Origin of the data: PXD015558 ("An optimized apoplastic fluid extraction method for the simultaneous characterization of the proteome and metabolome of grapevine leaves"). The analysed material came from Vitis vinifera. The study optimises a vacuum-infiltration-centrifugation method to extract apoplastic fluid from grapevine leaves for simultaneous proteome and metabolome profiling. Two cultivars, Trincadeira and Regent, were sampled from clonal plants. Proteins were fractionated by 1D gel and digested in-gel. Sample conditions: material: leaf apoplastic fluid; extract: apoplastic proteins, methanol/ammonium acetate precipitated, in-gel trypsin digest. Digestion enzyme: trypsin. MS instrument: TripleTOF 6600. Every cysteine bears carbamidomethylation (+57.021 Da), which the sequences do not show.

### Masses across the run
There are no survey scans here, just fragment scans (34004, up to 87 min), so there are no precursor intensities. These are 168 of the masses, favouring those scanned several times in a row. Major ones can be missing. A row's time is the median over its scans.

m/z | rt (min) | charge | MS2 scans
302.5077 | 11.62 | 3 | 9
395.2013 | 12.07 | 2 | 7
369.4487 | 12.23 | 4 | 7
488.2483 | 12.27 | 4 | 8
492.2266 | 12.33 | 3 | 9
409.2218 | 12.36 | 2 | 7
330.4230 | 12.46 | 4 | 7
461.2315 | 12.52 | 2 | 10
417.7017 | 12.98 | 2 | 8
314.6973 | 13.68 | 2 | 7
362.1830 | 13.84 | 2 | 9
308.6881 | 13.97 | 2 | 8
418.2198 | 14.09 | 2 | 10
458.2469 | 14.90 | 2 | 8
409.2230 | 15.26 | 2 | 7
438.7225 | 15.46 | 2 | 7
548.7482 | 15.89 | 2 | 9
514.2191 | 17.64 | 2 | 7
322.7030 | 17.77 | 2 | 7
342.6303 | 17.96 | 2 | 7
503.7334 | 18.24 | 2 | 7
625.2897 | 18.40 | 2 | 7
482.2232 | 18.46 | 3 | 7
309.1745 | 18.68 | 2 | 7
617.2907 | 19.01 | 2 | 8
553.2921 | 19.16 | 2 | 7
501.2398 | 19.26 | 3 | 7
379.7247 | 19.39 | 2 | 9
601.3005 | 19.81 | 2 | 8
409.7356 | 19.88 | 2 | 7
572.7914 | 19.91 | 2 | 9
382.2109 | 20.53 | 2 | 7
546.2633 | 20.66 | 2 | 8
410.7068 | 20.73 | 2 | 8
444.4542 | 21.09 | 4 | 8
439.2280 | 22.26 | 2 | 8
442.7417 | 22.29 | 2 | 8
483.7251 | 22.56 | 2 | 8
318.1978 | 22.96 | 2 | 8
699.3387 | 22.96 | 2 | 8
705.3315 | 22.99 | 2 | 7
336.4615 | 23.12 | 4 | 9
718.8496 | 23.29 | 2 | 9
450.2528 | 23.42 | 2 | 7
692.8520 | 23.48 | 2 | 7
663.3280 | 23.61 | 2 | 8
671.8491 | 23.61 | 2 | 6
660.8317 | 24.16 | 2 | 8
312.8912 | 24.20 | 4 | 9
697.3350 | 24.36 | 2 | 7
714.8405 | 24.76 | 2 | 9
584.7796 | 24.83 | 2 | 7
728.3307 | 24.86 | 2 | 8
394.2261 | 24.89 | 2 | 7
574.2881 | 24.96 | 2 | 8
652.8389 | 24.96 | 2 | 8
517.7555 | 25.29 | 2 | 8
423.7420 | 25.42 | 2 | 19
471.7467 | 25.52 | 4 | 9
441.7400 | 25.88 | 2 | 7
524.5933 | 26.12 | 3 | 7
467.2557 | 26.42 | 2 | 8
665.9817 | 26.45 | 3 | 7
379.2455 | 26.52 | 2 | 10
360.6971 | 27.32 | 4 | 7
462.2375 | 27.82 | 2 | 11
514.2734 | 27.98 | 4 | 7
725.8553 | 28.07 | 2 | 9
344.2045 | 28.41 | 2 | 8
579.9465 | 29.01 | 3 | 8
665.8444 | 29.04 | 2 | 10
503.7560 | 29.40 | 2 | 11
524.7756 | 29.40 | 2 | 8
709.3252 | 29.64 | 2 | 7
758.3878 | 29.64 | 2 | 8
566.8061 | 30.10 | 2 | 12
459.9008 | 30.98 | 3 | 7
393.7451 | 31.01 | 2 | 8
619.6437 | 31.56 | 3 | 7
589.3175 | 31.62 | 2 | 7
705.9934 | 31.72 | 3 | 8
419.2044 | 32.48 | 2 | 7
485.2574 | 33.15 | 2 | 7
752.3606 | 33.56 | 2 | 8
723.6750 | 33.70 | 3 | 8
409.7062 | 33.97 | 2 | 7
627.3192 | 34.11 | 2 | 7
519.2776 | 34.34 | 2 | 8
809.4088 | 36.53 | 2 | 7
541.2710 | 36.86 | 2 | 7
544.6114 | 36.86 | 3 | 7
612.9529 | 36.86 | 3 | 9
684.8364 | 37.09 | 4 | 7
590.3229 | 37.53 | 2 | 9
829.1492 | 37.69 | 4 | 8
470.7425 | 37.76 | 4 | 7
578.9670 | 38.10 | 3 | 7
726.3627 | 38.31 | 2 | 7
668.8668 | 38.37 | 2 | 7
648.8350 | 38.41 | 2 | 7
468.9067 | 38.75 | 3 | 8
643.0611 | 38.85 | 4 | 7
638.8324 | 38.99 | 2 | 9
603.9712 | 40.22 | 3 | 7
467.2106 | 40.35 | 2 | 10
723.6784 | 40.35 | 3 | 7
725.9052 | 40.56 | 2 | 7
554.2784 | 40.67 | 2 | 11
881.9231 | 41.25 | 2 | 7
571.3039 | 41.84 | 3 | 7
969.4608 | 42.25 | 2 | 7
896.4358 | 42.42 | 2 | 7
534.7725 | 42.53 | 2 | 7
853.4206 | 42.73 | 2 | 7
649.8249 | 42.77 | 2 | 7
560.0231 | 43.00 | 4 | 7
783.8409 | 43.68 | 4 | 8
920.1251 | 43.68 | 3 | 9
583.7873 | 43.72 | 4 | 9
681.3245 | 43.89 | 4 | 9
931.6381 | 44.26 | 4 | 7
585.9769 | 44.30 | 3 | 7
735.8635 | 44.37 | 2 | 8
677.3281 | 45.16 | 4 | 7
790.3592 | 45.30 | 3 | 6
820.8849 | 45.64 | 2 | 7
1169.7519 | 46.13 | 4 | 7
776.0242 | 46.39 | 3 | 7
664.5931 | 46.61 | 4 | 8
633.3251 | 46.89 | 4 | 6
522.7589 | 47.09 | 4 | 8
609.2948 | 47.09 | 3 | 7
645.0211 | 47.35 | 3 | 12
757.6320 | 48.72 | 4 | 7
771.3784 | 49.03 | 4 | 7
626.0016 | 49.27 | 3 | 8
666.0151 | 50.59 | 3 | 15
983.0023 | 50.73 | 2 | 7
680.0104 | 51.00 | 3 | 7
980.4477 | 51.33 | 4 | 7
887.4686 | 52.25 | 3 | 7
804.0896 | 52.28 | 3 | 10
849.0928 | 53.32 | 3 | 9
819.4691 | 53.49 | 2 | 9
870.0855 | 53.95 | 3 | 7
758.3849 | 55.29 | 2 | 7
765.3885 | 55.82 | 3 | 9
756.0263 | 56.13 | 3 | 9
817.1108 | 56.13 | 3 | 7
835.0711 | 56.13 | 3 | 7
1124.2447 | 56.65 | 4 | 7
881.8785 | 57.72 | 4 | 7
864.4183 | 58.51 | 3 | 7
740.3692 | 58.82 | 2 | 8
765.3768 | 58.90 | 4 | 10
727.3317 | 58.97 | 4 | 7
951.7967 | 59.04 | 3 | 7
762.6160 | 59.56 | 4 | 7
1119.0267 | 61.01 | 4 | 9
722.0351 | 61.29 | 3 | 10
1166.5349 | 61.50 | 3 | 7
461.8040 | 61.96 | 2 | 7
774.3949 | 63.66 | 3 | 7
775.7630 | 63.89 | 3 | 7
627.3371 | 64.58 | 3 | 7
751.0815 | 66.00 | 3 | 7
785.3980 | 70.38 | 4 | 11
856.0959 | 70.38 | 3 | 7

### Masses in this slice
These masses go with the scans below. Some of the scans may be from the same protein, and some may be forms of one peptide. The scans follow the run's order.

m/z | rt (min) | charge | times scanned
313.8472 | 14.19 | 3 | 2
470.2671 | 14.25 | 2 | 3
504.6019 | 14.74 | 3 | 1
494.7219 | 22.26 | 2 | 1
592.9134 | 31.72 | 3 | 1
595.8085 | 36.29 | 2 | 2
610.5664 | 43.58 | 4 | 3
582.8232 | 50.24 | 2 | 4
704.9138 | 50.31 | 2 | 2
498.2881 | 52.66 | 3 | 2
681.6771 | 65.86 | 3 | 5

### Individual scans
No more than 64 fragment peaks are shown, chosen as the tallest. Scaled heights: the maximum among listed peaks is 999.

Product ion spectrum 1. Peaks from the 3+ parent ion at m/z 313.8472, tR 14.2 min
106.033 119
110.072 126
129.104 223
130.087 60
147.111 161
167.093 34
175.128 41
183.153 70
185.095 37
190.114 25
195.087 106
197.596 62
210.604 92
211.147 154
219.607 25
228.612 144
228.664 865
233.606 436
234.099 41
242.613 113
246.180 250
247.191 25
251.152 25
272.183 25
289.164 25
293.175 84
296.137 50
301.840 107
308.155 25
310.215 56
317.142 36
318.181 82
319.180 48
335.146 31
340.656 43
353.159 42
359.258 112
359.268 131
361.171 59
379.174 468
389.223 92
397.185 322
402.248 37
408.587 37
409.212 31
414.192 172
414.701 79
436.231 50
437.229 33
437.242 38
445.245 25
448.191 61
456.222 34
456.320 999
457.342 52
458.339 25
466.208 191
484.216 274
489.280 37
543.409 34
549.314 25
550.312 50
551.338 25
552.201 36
Marked peaks:
y1 +K: 147.111
y2 +V: 246.180
y3 +L: 359.268
y4 +P: 456.320
y4(2+): 228.664
y5(2+) +S: 272.183
b2 +HG: 195.087
b3 +T: 296.137
b4 +T: 397.185
b5 +S: 484.216
b5(2+): 242.613
y1-H2O: 129.104
y1-NH3: 130.087
b4-H2O: 379.174
b5-H2O: 466.208
b5-H2O(2+): 233.606
a2: 167.093
a5: 456.222
int. PL-CO: 183.153
int. SP: 185.095
int. PL: 211.147
int. PLV: 310.215
immonium H: 110.072
Leading candidate: HGTTSPLVK, probability 0.99
Source protein: Aspartic proteinase nepenthesin-2 (nep2_1, A0A438JAU8)

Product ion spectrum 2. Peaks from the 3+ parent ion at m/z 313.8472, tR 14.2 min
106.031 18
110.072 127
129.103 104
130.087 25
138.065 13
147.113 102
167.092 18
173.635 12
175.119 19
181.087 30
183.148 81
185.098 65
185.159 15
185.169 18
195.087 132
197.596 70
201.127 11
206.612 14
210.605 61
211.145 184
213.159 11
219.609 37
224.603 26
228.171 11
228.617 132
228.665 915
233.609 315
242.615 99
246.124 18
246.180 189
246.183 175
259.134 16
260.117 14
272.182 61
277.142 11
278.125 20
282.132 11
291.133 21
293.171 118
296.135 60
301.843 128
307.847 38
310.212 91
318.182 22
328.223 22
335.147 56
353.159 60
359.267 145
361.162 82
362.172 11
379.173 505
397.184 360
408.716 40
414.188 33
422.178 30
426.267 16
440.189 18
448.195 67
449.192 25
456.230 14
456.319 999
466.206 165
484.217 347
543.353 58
The same precursor as scan 1 and at about the same time. Shared peaks include that scan's b5, b5(2+), y1, y2, y3, y4, y4(2+) and y5(2+).
Marked peaks:
y1 +K: 147.113
y2 +V: 246.180
y3 +L: 359.267
y4 +P: 456.319
y4(2+): 228.665
y5 +S: 543.353
y5(2+): 272.182
b2 +HG: 195.087
b3 +T: 296.135
b4 +T: 397.184
b5 +S: 484.217
b5(2+): 242.615
b6(2+) +P: 291.133
y1-H2O: 129.103
y1-NH3: 130.087
y2-H2O: 228.171
b3-H2O: 278.125
b4-H2O: 379.173
b5-H2O: 466.206
b5-H2O(2+): 233.609
b6-H2O(2+): 282.132
a2: 167.092
parent-H2O(3+): 307.847
int. PL-CO: 183.148
int. LV-CO: 185.169
int. PL: 211.145
int. LV: 213.159
int. PLV: 310.212
immonium H: 110.072
Leading candidate: HGTTSPLVK, probability 0.99
Source protein: Aspartic proteinase nepenthesin-2 (nep2_1, A0A438JAU8)

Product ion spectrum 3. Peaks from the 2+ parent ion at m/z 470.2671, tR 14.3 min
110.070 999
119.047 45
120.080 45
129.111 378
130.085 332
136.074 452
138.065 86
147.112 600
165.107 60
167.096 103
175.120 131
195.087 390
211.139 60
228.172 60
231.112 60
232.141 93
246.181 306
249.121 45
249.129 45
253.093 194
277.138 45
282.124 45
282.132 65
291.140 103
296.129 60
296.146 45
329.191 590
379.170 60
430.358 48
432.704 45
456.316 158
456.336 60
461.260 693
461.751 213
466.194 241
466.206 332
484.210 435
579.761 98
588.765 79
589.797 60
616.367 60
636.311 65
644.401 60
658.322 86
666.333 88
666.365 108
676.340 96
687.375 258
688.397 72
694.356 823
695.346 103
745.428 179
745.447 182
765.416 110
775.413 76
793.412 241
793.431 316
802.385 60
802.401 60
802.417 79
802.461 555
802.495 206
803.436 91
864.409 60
Same neutral mass as scan 1, in a different charge state and at about the same time. Recurring here: that scan's b2, b3, b5, y1, y2 and y4.
Marked peaks:
y1 +K: 147.112
y2 +V: 246.181
y4 +PL: 456.316
y6 +TS: 644.401
y7 +T: 745.447
y8 +G: 802.461
b2 +HG: 195.087
b3 +T: 296.129
b5 +TS: 484.210
b6(2+) +P: 291.140
b7 +L: 694.356
b8 +V: 793.412
y1-NH3: 130.085
y2-H2O: 228.172
b4-H2O: 379.170
b5-H2O: 466.206
b6-H2O(2+): 282.132
b7-H2O: 676.340
b8-H2O: 775.413
a2: 167.096
a8: 765.416
parent-H2O(2+): 461.260
parent-NH3(2+): 461.751
immonium H: 110.070
Leading candidate: HGTTSPLVK, probability 0.99
Source protein: Aspartic proteinase nepenthesin-2 (nep2_1, A0A438JAU8)

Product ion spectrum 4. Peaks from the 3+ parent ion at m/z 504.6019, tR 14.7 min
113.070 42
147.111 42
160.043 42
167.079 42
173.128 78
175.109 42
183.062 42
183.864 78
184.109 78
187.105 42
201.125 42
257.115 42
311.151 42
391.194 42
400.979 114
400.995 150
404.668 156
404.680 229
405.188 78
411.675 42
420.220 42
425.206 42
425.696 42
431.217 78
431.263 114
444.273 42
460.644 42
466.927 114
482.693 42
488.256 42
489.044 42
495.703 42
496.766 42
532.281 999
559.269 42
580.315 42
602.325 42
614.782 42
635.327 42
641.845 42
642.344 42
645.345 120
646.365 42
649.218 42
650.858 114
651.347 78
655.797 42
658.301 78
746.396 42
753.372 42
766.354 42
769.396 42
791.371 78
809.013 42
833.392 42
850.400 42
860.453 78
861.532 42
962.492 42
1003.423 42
Marked peaks:
y4: 431.217
y5 +T: 532.281
y6 +I: 645.345
y7 +T: 746.396
y8 +N: 860.453
y11(2+) +NKT: 602.325
y12(2+) +P: 650.858
b7: 766.354
y12-H2O(2+): 641.845
y12-NH3(2+): 642.344
b4-H2O: 405.188
b6-NH3: 635.327
b8-NH3: 850.400
b8-H2O(2+): 425.206
b8-NH3(2+): 425.696
b9-H2O: 962.492
a2: 184.109
Leading candidate: NPPNKTNTITAQGR, probability 0.90
Source protein: Pectinesterase (VIT_15s0048g00510, F6I390)

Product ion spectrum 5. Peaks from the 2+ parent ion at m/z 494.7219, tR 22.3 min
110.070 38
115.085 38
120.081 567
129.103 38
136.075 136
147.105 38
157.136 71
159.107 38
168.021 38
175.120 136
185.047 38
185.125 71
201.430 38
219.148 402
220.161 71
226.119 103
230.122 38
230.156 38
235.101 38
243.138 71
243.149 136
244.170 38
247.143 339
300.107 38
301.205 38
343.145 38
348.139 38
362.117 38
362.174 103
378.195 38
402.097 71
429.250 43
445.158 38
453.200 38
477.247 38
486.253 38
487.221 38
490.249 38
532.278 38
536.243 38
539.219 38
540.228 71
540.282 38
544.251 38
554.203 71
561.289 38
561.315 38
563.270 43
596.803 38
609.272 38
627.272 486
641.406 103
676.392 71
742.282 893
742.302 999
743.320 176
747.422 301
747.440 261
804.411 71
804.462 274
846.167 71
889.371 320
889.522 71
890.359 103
Marked peaks:
y1 +R: 175.120
y3 +YD: 453.200
y4 +S: 540.228
y5 +S: 627.272
y6 +D: 742.302
y7 +F: 889.371
b2 +VF: 247.143
b3 +D: 362.174
b5 +SS: 536.243
y5-H2O: 609.272
a2: 219.148
immonium F: 120.081
immonium Y: 136.075
Leading candidate: VFDSSYDR, probability 0.99
Source protein: peptidylprolyl isomerase (FKBP13_0, A0A438E3F6)

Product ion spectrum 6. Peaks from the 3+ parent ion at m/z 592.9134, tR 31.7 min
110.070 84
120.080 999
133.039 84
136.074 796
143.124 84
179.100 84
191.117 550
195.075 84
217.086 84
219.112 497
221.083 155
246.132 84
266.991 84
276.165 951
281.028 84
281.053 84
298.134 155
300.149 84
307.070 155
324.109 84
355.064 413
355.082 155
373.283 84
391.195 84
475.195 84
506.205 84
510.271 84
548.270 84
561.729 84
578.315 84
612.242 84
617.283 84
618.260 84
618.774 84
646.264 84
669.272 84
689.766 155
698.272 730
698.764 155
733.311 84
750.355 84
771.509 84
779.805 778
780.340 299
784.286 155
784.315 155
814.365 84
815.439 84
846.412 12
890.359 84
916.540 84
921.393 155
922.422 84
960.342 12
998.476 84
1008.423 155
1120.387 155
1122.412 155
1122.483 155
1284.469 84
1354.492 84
Marked peaks:
y2 +TR: 276.165
y3 +D: 391.195
y4 +D: 506.205
y5 +Y: 669.272
y6 +D: 784.315
y7 +H: 921.393
y8 +S: 1008.423
y9 +N: 1122.412
y9(2+): 561.729
y10(2+) +L: 618.260
y11(2+) +C: 698.272
y12(2+) +Y: 779.805
b2 +FA: 219.112
y11-NH3(2+): 689.766
a2: 191.117
int. CLNS: 475.195
immonium H: 110.070
immonium F: 120.080
immonium C(cam): 133.039
immonium Y: 136.074
y11(2+) isotope: 698.764
Leading candidate: FAYCLNSHDYDDTR, probability 0.99
Source protein: Aspartic proteinase nepenthesin-2 (nep2_1, A0A438JAU8)

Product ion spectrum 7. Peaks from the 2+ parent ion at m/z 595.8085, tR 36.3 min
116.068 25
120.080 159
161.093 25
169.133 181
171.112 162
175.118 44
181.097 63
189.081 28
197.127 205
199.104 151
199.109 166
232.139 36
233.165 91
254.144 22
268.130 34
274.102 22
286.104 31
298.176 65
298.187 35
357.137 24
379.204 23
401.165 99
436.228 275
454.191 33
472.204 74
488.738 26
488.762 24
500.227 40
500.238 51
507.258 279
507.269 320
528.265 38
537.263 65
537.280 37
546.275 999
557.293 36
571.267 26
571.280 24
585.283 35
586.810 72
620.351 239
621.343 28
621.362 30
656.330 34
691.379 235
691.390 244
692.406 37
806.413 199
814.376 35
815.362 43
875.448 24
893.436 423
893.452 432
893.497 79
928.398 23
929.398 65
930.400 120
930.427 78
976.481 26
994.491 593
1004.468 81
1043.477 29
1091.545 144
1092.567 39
Marked peaks:
y1 +R: 175.118
y2 +G: 232.139
y3 +F: 379.204
y4 +G: 436.228
y5 +A: 507.269
y6 +L: 620.351
y7 +A: 691.390
y8 +D: 806.413
y9 +S: 893.452
y10 +T: 994.491
y11 +P: 1091.545
y11(2+): 546.275
b2 +VP: 197.127
b3 +T: 298.176
b5 +SD: 500.238
b6 +A: 571.267
y10-H2O: 976.481
y10-H2O(2+): 488.738
a2: 169.133
parent-H2O(2+): 586.810
int. PT-CO: 171.112
int. PT-H2O: 181.097
int. PT: 199.109
int. SDA: 274.102
int. PTSD: 401.165
int. PTSDA: 472.204
int. PTSDAL: 585.283
immonium F: 120.080
y6 isotope: 621.362
Leading candidate: VPTSDALAGFGR, probability 0.90
Source protein: Aspartic proteinase nepenthesin-2 (nep2_1, A0A438JAU8)

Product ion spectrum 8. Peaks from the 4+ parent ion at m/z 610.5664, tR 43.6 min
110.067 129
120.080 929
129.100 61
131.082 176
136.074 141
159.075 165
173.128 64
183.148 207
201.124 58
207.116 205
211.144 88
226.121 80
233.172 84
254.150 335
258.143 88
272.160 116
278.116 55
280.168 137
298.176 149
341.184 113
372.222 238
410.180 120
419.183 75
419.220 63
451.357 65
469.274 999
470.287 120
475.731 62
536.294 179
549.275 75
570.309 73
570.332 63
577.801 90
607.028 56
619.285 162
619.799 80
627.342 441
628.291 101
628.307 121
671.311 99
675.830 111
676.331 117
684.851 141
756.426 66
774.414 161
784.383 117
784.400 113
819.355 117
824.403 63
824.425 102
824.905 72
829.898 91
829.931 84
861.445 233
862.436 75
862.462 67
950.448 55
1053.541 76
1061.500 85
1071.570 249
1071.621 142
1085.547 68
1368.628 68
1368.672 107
Marked peaks:
y3 +PQK: 372.222
y4 +P: 469.274
y5 +T: 570.332
y6 +G: 627.342
y7 +F: 774.414
y8 +S: 861.445
y10 +PL: 1071.570
y10(2+): 536.294
b2 +AS: 159.075
b3 +L: 272.160
b4 +F: 419.220
b12(2+): 628.291
b13 +I: 1368.672
b13(2+): 684.851
y1-H2O: 129.100
y2-NH3: 258.143
y10-H2O: 1053.541
b3-H2O: 254.150
b12-H2O(2+): 619.285
b13-H2O(2+): 675.830
b16-H2O(2+): 824.425
a2: 131.082
int. SL-CO: 173.128
int. IP-CO: 183.148
int. SL: 201.124
int. IP: 211.144
int. PQ: 226.121
int. YGG: 278.116
int. PLS-H2O: 280.168
int. PLS: 298.176
immonium F: 120.080
immonium Y: 136.074
b13-H2O(2+) isotope: 676.331
y8 isotope: 862.436
y8 isotope: 862.462
Leading candidate: ASLFPHSYGGHTIPLSFGTPPQK, probability 0.99
Source protein: Aspartic proteinase nepenthesin-2 (nep2_1, A0A438JAU8)

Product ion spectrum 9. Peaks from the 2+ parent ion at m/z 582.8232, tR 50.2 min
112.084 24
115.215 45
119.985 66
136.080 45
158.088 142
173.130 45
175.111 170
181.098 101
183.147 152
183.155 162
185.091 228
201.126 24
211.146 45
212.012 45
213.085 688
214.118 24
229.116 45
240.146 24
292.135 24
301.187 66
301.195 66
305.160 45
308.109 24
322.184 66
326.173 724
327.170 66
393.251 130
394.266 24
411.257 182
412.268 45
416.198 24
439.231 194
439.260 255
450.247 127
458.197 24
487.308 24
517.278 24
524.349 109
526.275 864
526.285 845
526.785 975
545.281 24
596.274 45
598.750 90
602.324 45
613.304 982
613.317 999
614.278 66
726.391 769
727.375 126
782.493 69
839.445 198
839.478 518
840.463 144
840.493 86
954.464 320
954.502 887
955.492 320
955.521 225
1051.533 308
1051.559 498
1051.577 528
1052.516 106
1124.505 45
Marked peaks:
y2 +FR: 322.184
y3 +Q: 450.247
y4 +Y: 613.304
y5 +I: 726.391
y6 +L: 839.478
y7 +D: 954.502
y8 +P: 1051.559
y8(2+): 526.285
b2 +IP: 211.146
b3 +D: 326.173
b4 +L: 439.260
y1-NH3: 158.088
y2-NH3: 305.160
y4-NH3: 596.274
y8-H2O(2+): 517.278
a2: 183.147
a4: 411.257
int. PD-CO: 185.091
int. DL-CO: 201.126
int. PD: 213.085
int. DL: 229.116
int. YQ: 292.135
int. PDLIY: 602.324
immonium R-NH3: 112.084
b3 isotope: 327.170
a4 isotope: 412.268
y8(2+) isotope: 526.785
y6 isotope: 840.493
y7 isotope: 955.492
y7 isotope: 955.521
Leading candidate: IPDLIYQFR, probability 0.99
Source protein: Aspartic proteinase nepenthesin-2 (nep2_1, A0A438JAU8)

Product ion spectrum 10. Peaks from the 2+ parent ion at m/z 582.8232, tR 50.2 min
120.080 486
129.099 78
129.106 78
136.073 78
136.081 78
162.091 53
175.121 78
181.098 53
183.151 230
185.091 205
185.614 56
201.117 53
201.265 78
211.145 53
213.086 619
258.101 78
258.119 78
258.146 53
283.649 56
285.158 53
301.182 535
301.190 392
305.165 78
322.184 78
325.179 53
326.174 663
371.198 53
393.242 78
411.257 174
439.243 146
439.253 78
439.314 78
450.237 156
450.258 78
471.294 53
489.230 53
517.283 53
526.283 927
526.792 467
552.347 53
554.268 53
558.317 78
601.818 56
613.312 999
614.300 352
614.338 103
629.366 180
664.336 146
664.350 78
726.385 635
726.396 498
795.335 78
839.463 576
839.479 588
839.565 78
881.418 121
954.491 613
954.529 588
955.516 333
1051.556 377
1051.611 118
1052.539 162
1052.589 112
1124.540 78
The same precursor as scan 9 and at about the same time. Shared peaks include scan 9's y2, y3, y4, y5, y6, y7, y8 and y8(2+).
Marked peaks:
y1 +R: 175.121
y2 +F: 322.184
y3 +Q: 450.237
y4 +Y: 613.312
y5 +I: 726.396
y6 +L: 839.479
y7 +D: 954.491
y8 +P: 1051.556
y8(2+): 526.283
b2 +IP: 211.145
b3 +D: 326.174
b4 +L: 439.253
b5 +I: 552.347
y2-NH3: 305.165
y8-H2O(2+): 517.283
a2: 183.151
a4: 411.257
int. PD-CO: 185.091
int. PD: 213.086
immonium F: 120.080
immonium Y: 136.073
y8(2+) isotope: 526.792
Leading candidate: IPDLIYQFR, probability 0.99
Source protein: Aspartic proteinase nepenthesin-2 (nep2_1, A0A438JAU8)

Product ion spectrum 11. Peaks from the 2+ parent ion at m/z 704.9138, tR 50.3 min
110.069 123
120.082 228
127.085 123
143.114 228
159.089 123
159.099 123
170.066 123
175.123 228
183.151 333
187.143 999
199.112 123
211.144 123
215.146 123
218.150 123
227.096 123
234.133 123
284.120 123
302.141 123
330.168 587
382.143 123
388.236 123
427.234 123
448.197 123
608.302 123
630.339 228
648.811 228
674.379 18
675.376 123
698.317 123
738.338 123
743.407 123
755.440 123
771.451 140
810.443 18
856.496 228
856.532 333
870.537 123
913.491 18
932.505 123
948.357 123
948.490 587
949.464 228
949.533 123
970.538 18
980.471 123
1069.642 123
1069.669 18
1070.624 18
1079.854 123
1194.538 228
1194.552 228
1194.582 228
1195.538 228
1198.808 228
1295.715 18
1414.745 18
Marked peaks:
y1 +R: 175.123
y3 +NV: 388.236
y5 +LE: 630.339
y7 +LL: 856.532
y10 +GGV: 1069.642
y12 +PE: 1295.715
b2 +IP: 211.144
a2: 183.151
Leading candidate: IPEGGVLLLENVR, probability 0.90
Source protein: Phosphoglycerate kinase (PGKY_0, A0A438DH18)

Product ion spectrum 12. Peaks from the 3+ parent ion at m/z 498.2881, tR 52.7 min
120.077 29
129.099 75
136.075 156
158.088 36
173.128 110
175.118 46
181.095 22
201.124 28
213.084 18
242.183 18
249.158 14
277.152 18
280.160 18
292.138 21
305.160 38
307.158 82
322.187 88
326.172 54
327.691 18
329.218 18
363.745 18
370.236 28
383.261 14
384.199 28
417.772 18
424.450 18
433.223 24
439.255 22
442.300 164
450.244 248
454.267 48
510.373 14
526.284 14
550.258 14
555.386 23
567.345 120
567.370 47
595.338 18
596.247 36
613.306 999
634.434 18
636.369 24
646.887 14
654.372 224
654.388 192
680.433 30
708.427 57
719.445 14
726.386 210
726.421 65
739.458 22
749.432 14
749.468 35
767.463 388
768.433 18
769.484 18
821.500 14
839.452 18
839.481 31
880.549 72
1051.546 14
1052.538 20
Compared with scan 9, the neutral mass is about 328.21 Da heavier. Recurring here: scan 9's y2, y3, y4, y5, y6, y8 and y8(2+). Moved by the same mass: that scan's b3 to 654.388 (b6 here), b4 to 767.463 (b7 here).
Marked peaks:
y1 +R: 175.118
y2 +F: 322.187
y3 +Q: 450.244
y4 +Y: 613.306
y4(2+): 307.158
y5 +I: 726.386
y6 +L: 839.481
y8 +PD: 1051.546
y8(2+): 526.284
b2 +SI: 201.124
b3 +K: 329.218
b4 +I: 442.300
b6 +PD: 654.388
b6(2+): 327.691
b7 +L: 767.463
b8 +I: 880.549
y1-NH3: 158.088
y2-NH3: 305.160
y3-NH3: 433.223
b6-H2O: 636.369
b7-H2O: 749.468
a2: 173.128
int. PD: 213.084
int. IK: 242.183
int. IY-CO: 249.158
int. IY: 277.152
int. IPD: 326.172
int. IPDL: 439.255
int. KIPD: 454.267
immonium Y: 136.075
Leading candidate: SIKIPDLIYQFR, probability 0.99
Source protein: Aspartic proteinase nepenthesin-2 (nep2_1, A0A438JAU8)

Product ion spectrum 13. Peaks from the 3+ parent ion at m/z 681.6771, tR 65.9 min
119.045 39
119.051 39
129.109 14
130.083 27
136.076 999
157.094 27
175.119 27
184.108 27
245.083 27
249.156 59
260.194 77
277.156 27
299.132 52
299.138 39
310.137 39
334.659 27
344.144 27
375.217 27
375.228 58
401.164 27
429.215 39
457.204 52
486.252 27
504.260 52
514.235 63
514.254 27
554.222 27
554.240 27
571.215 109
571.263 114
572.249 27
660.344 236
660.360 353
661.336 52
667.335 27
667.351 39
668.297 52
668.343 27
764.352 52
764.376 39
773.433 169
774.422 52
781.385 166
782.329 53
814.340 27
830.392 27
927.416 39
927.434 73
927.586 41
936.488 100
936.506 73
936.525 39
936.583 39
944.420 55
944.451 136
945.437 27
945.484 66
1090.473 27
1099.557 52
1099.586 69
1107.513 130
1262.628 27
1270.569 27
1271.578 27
Marked peaks:
y2 +IK: 260.194
y3 +D: 375.228
y4 +E: 504.260
y6 +GV: 660.360
y7 +L: 773.433
y8 +Y: 936.506
y9 +Y: 1099.557
y10 +Y: 1262.628
b5: 571.263
b6 +P: 668.297
b7 +I: 781.385
b8 +Y: 944.451
b9 +Y: 1107.513
b10 +Y: 1270.569
y1-NH3: 130.083
y4-H2O: 486.252
b5-NH3: 554.222
b7-NH3: 764.352
b8-NH3: 927.416
b9-NH3: 1090.473
a2: 184.108
int. GV: 157.094
int. IY-CO: 249.156
int. IY: 277.156
int. PPD: 310.137
int. VED: 344.144
int. GVED: 401.164
int. PPDF: 457.204
int. PPDFPI: 667.351
immonium Y: 136.076
b10 isotope: 1271.578
Leading candidate: NPPDFPIYYYLGVEDIK, probability 0.99
Source protein: Aspartic proteinase nepenthesin-2 (nep2_1, A0A438JAU8)

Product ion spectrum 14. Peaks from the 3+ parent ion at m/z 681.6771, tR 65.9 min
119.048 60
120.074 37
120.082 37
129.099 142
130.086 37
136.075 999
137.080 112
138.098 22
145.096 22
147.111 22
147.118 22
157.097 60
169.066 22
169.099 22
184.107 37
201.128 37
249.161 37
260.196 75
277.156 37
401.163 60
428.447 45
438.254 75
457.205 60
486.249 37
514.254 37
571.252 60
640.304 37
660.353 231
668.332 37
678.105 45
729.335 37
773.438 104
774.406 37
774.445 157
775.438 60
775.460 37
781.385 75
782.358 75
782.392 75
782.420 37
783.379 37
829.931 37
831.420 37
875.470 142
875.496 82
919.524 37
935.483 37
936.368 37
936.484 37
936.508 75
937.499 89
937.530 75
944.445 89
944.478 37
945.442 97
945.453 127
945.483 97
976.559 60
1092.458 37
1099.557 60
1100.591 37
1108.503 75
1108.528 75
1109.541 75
Same precursor as scan 13 and at about the same time. The peaks in common include that scan's b5, b7, b8, y2, y6, y7, y8 and y9.
Marked peaks:
y1 +K: 147.111
y2 +I: 260.196
y6: 660.353
y7 +L: 773.438
y8 +Y: 936.508
y9 +Y: 1099.557
b5: 571.252
b7 +PI: 781.385
b8 +Y: 944.445
y1-H2O: 129.099
y1-NH3: 130.086
y4-H2O: 486.249
a2: 184.107
int. GVED: 401.163
int. PPDF: 457.205
immonium F: 120.082
immonium Y: 136.075
immonium Y isotope: 137.080
b7 isotope: 782.392
b8 isotope: 945.442
Leading candidate: NPPDFPIYYYLGVEDIK, probability 0.99
Source protein: Aspartic proteinase nepenthesin-2 (nep2_1, A0A438JAU8)

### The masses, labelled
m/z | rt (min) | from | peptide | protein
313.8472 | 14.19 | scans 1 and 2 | HGTTSPLVK | Aspartic proteinase nepenthesin-2 (A0A438JAU8)
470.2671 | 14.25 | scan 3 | HGTTSPLVK | Aspartic proteinase nepenthesin-2 (A0A438JAU8)
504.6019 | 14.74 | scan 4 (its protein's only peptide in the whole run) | NPPNKTNTITAQGR | Pectinesterase (F6I390) (rests on one peptide)
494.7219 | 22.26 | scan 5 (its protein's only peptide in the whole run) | VFDSSYDR | peptidylprolyl isomerase (A0A438E3F6) (rests on one peptide)
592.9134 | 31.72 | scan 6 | FAYCLNSHDYDDTR | Aspartic proteinase nepenthesin-2 (A0A438JAU8)
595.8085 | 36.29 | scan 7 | VPTSDALAGFGR | Aspartic proteinase nepenthesin-2 (A0A438JAU8)
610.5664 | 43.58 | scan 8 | ASLFPHSYGGHTIPLSFGTPPQK | Aspartic proteinase nepenthesin-2 (A0A438JAU8)
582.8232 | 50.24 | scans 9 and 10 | IPDLIYQFR | Aspartic proteinase nepenthesin-2 (A0A438JAU8)
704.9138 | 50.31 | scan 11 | IPEGGVLLLENVR | Phosphoglycerate kinase (A0A438DH18)
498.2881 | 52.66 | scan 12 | SIKIPDLIYQFR | Aspartic proteinase nepenthesin-2 (A0A438JAU8)
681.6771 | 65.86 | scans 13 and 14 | NPPDFPIYYYLGVEDIK | Aspartic proteinase nepenthesin-2 (A0A438JAU8)

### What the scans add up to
- Scans 1, 2, 3, 6, 7, 8, 9, 10, 12, 13 and 14: 7 peptides of Aspartic proteinase nepenthesin-2 (nep2_1, A0A438JAU8). These scans cover residues 68-99, 221-232, 246-259, 284-300 and 376-387 of its 448 residues.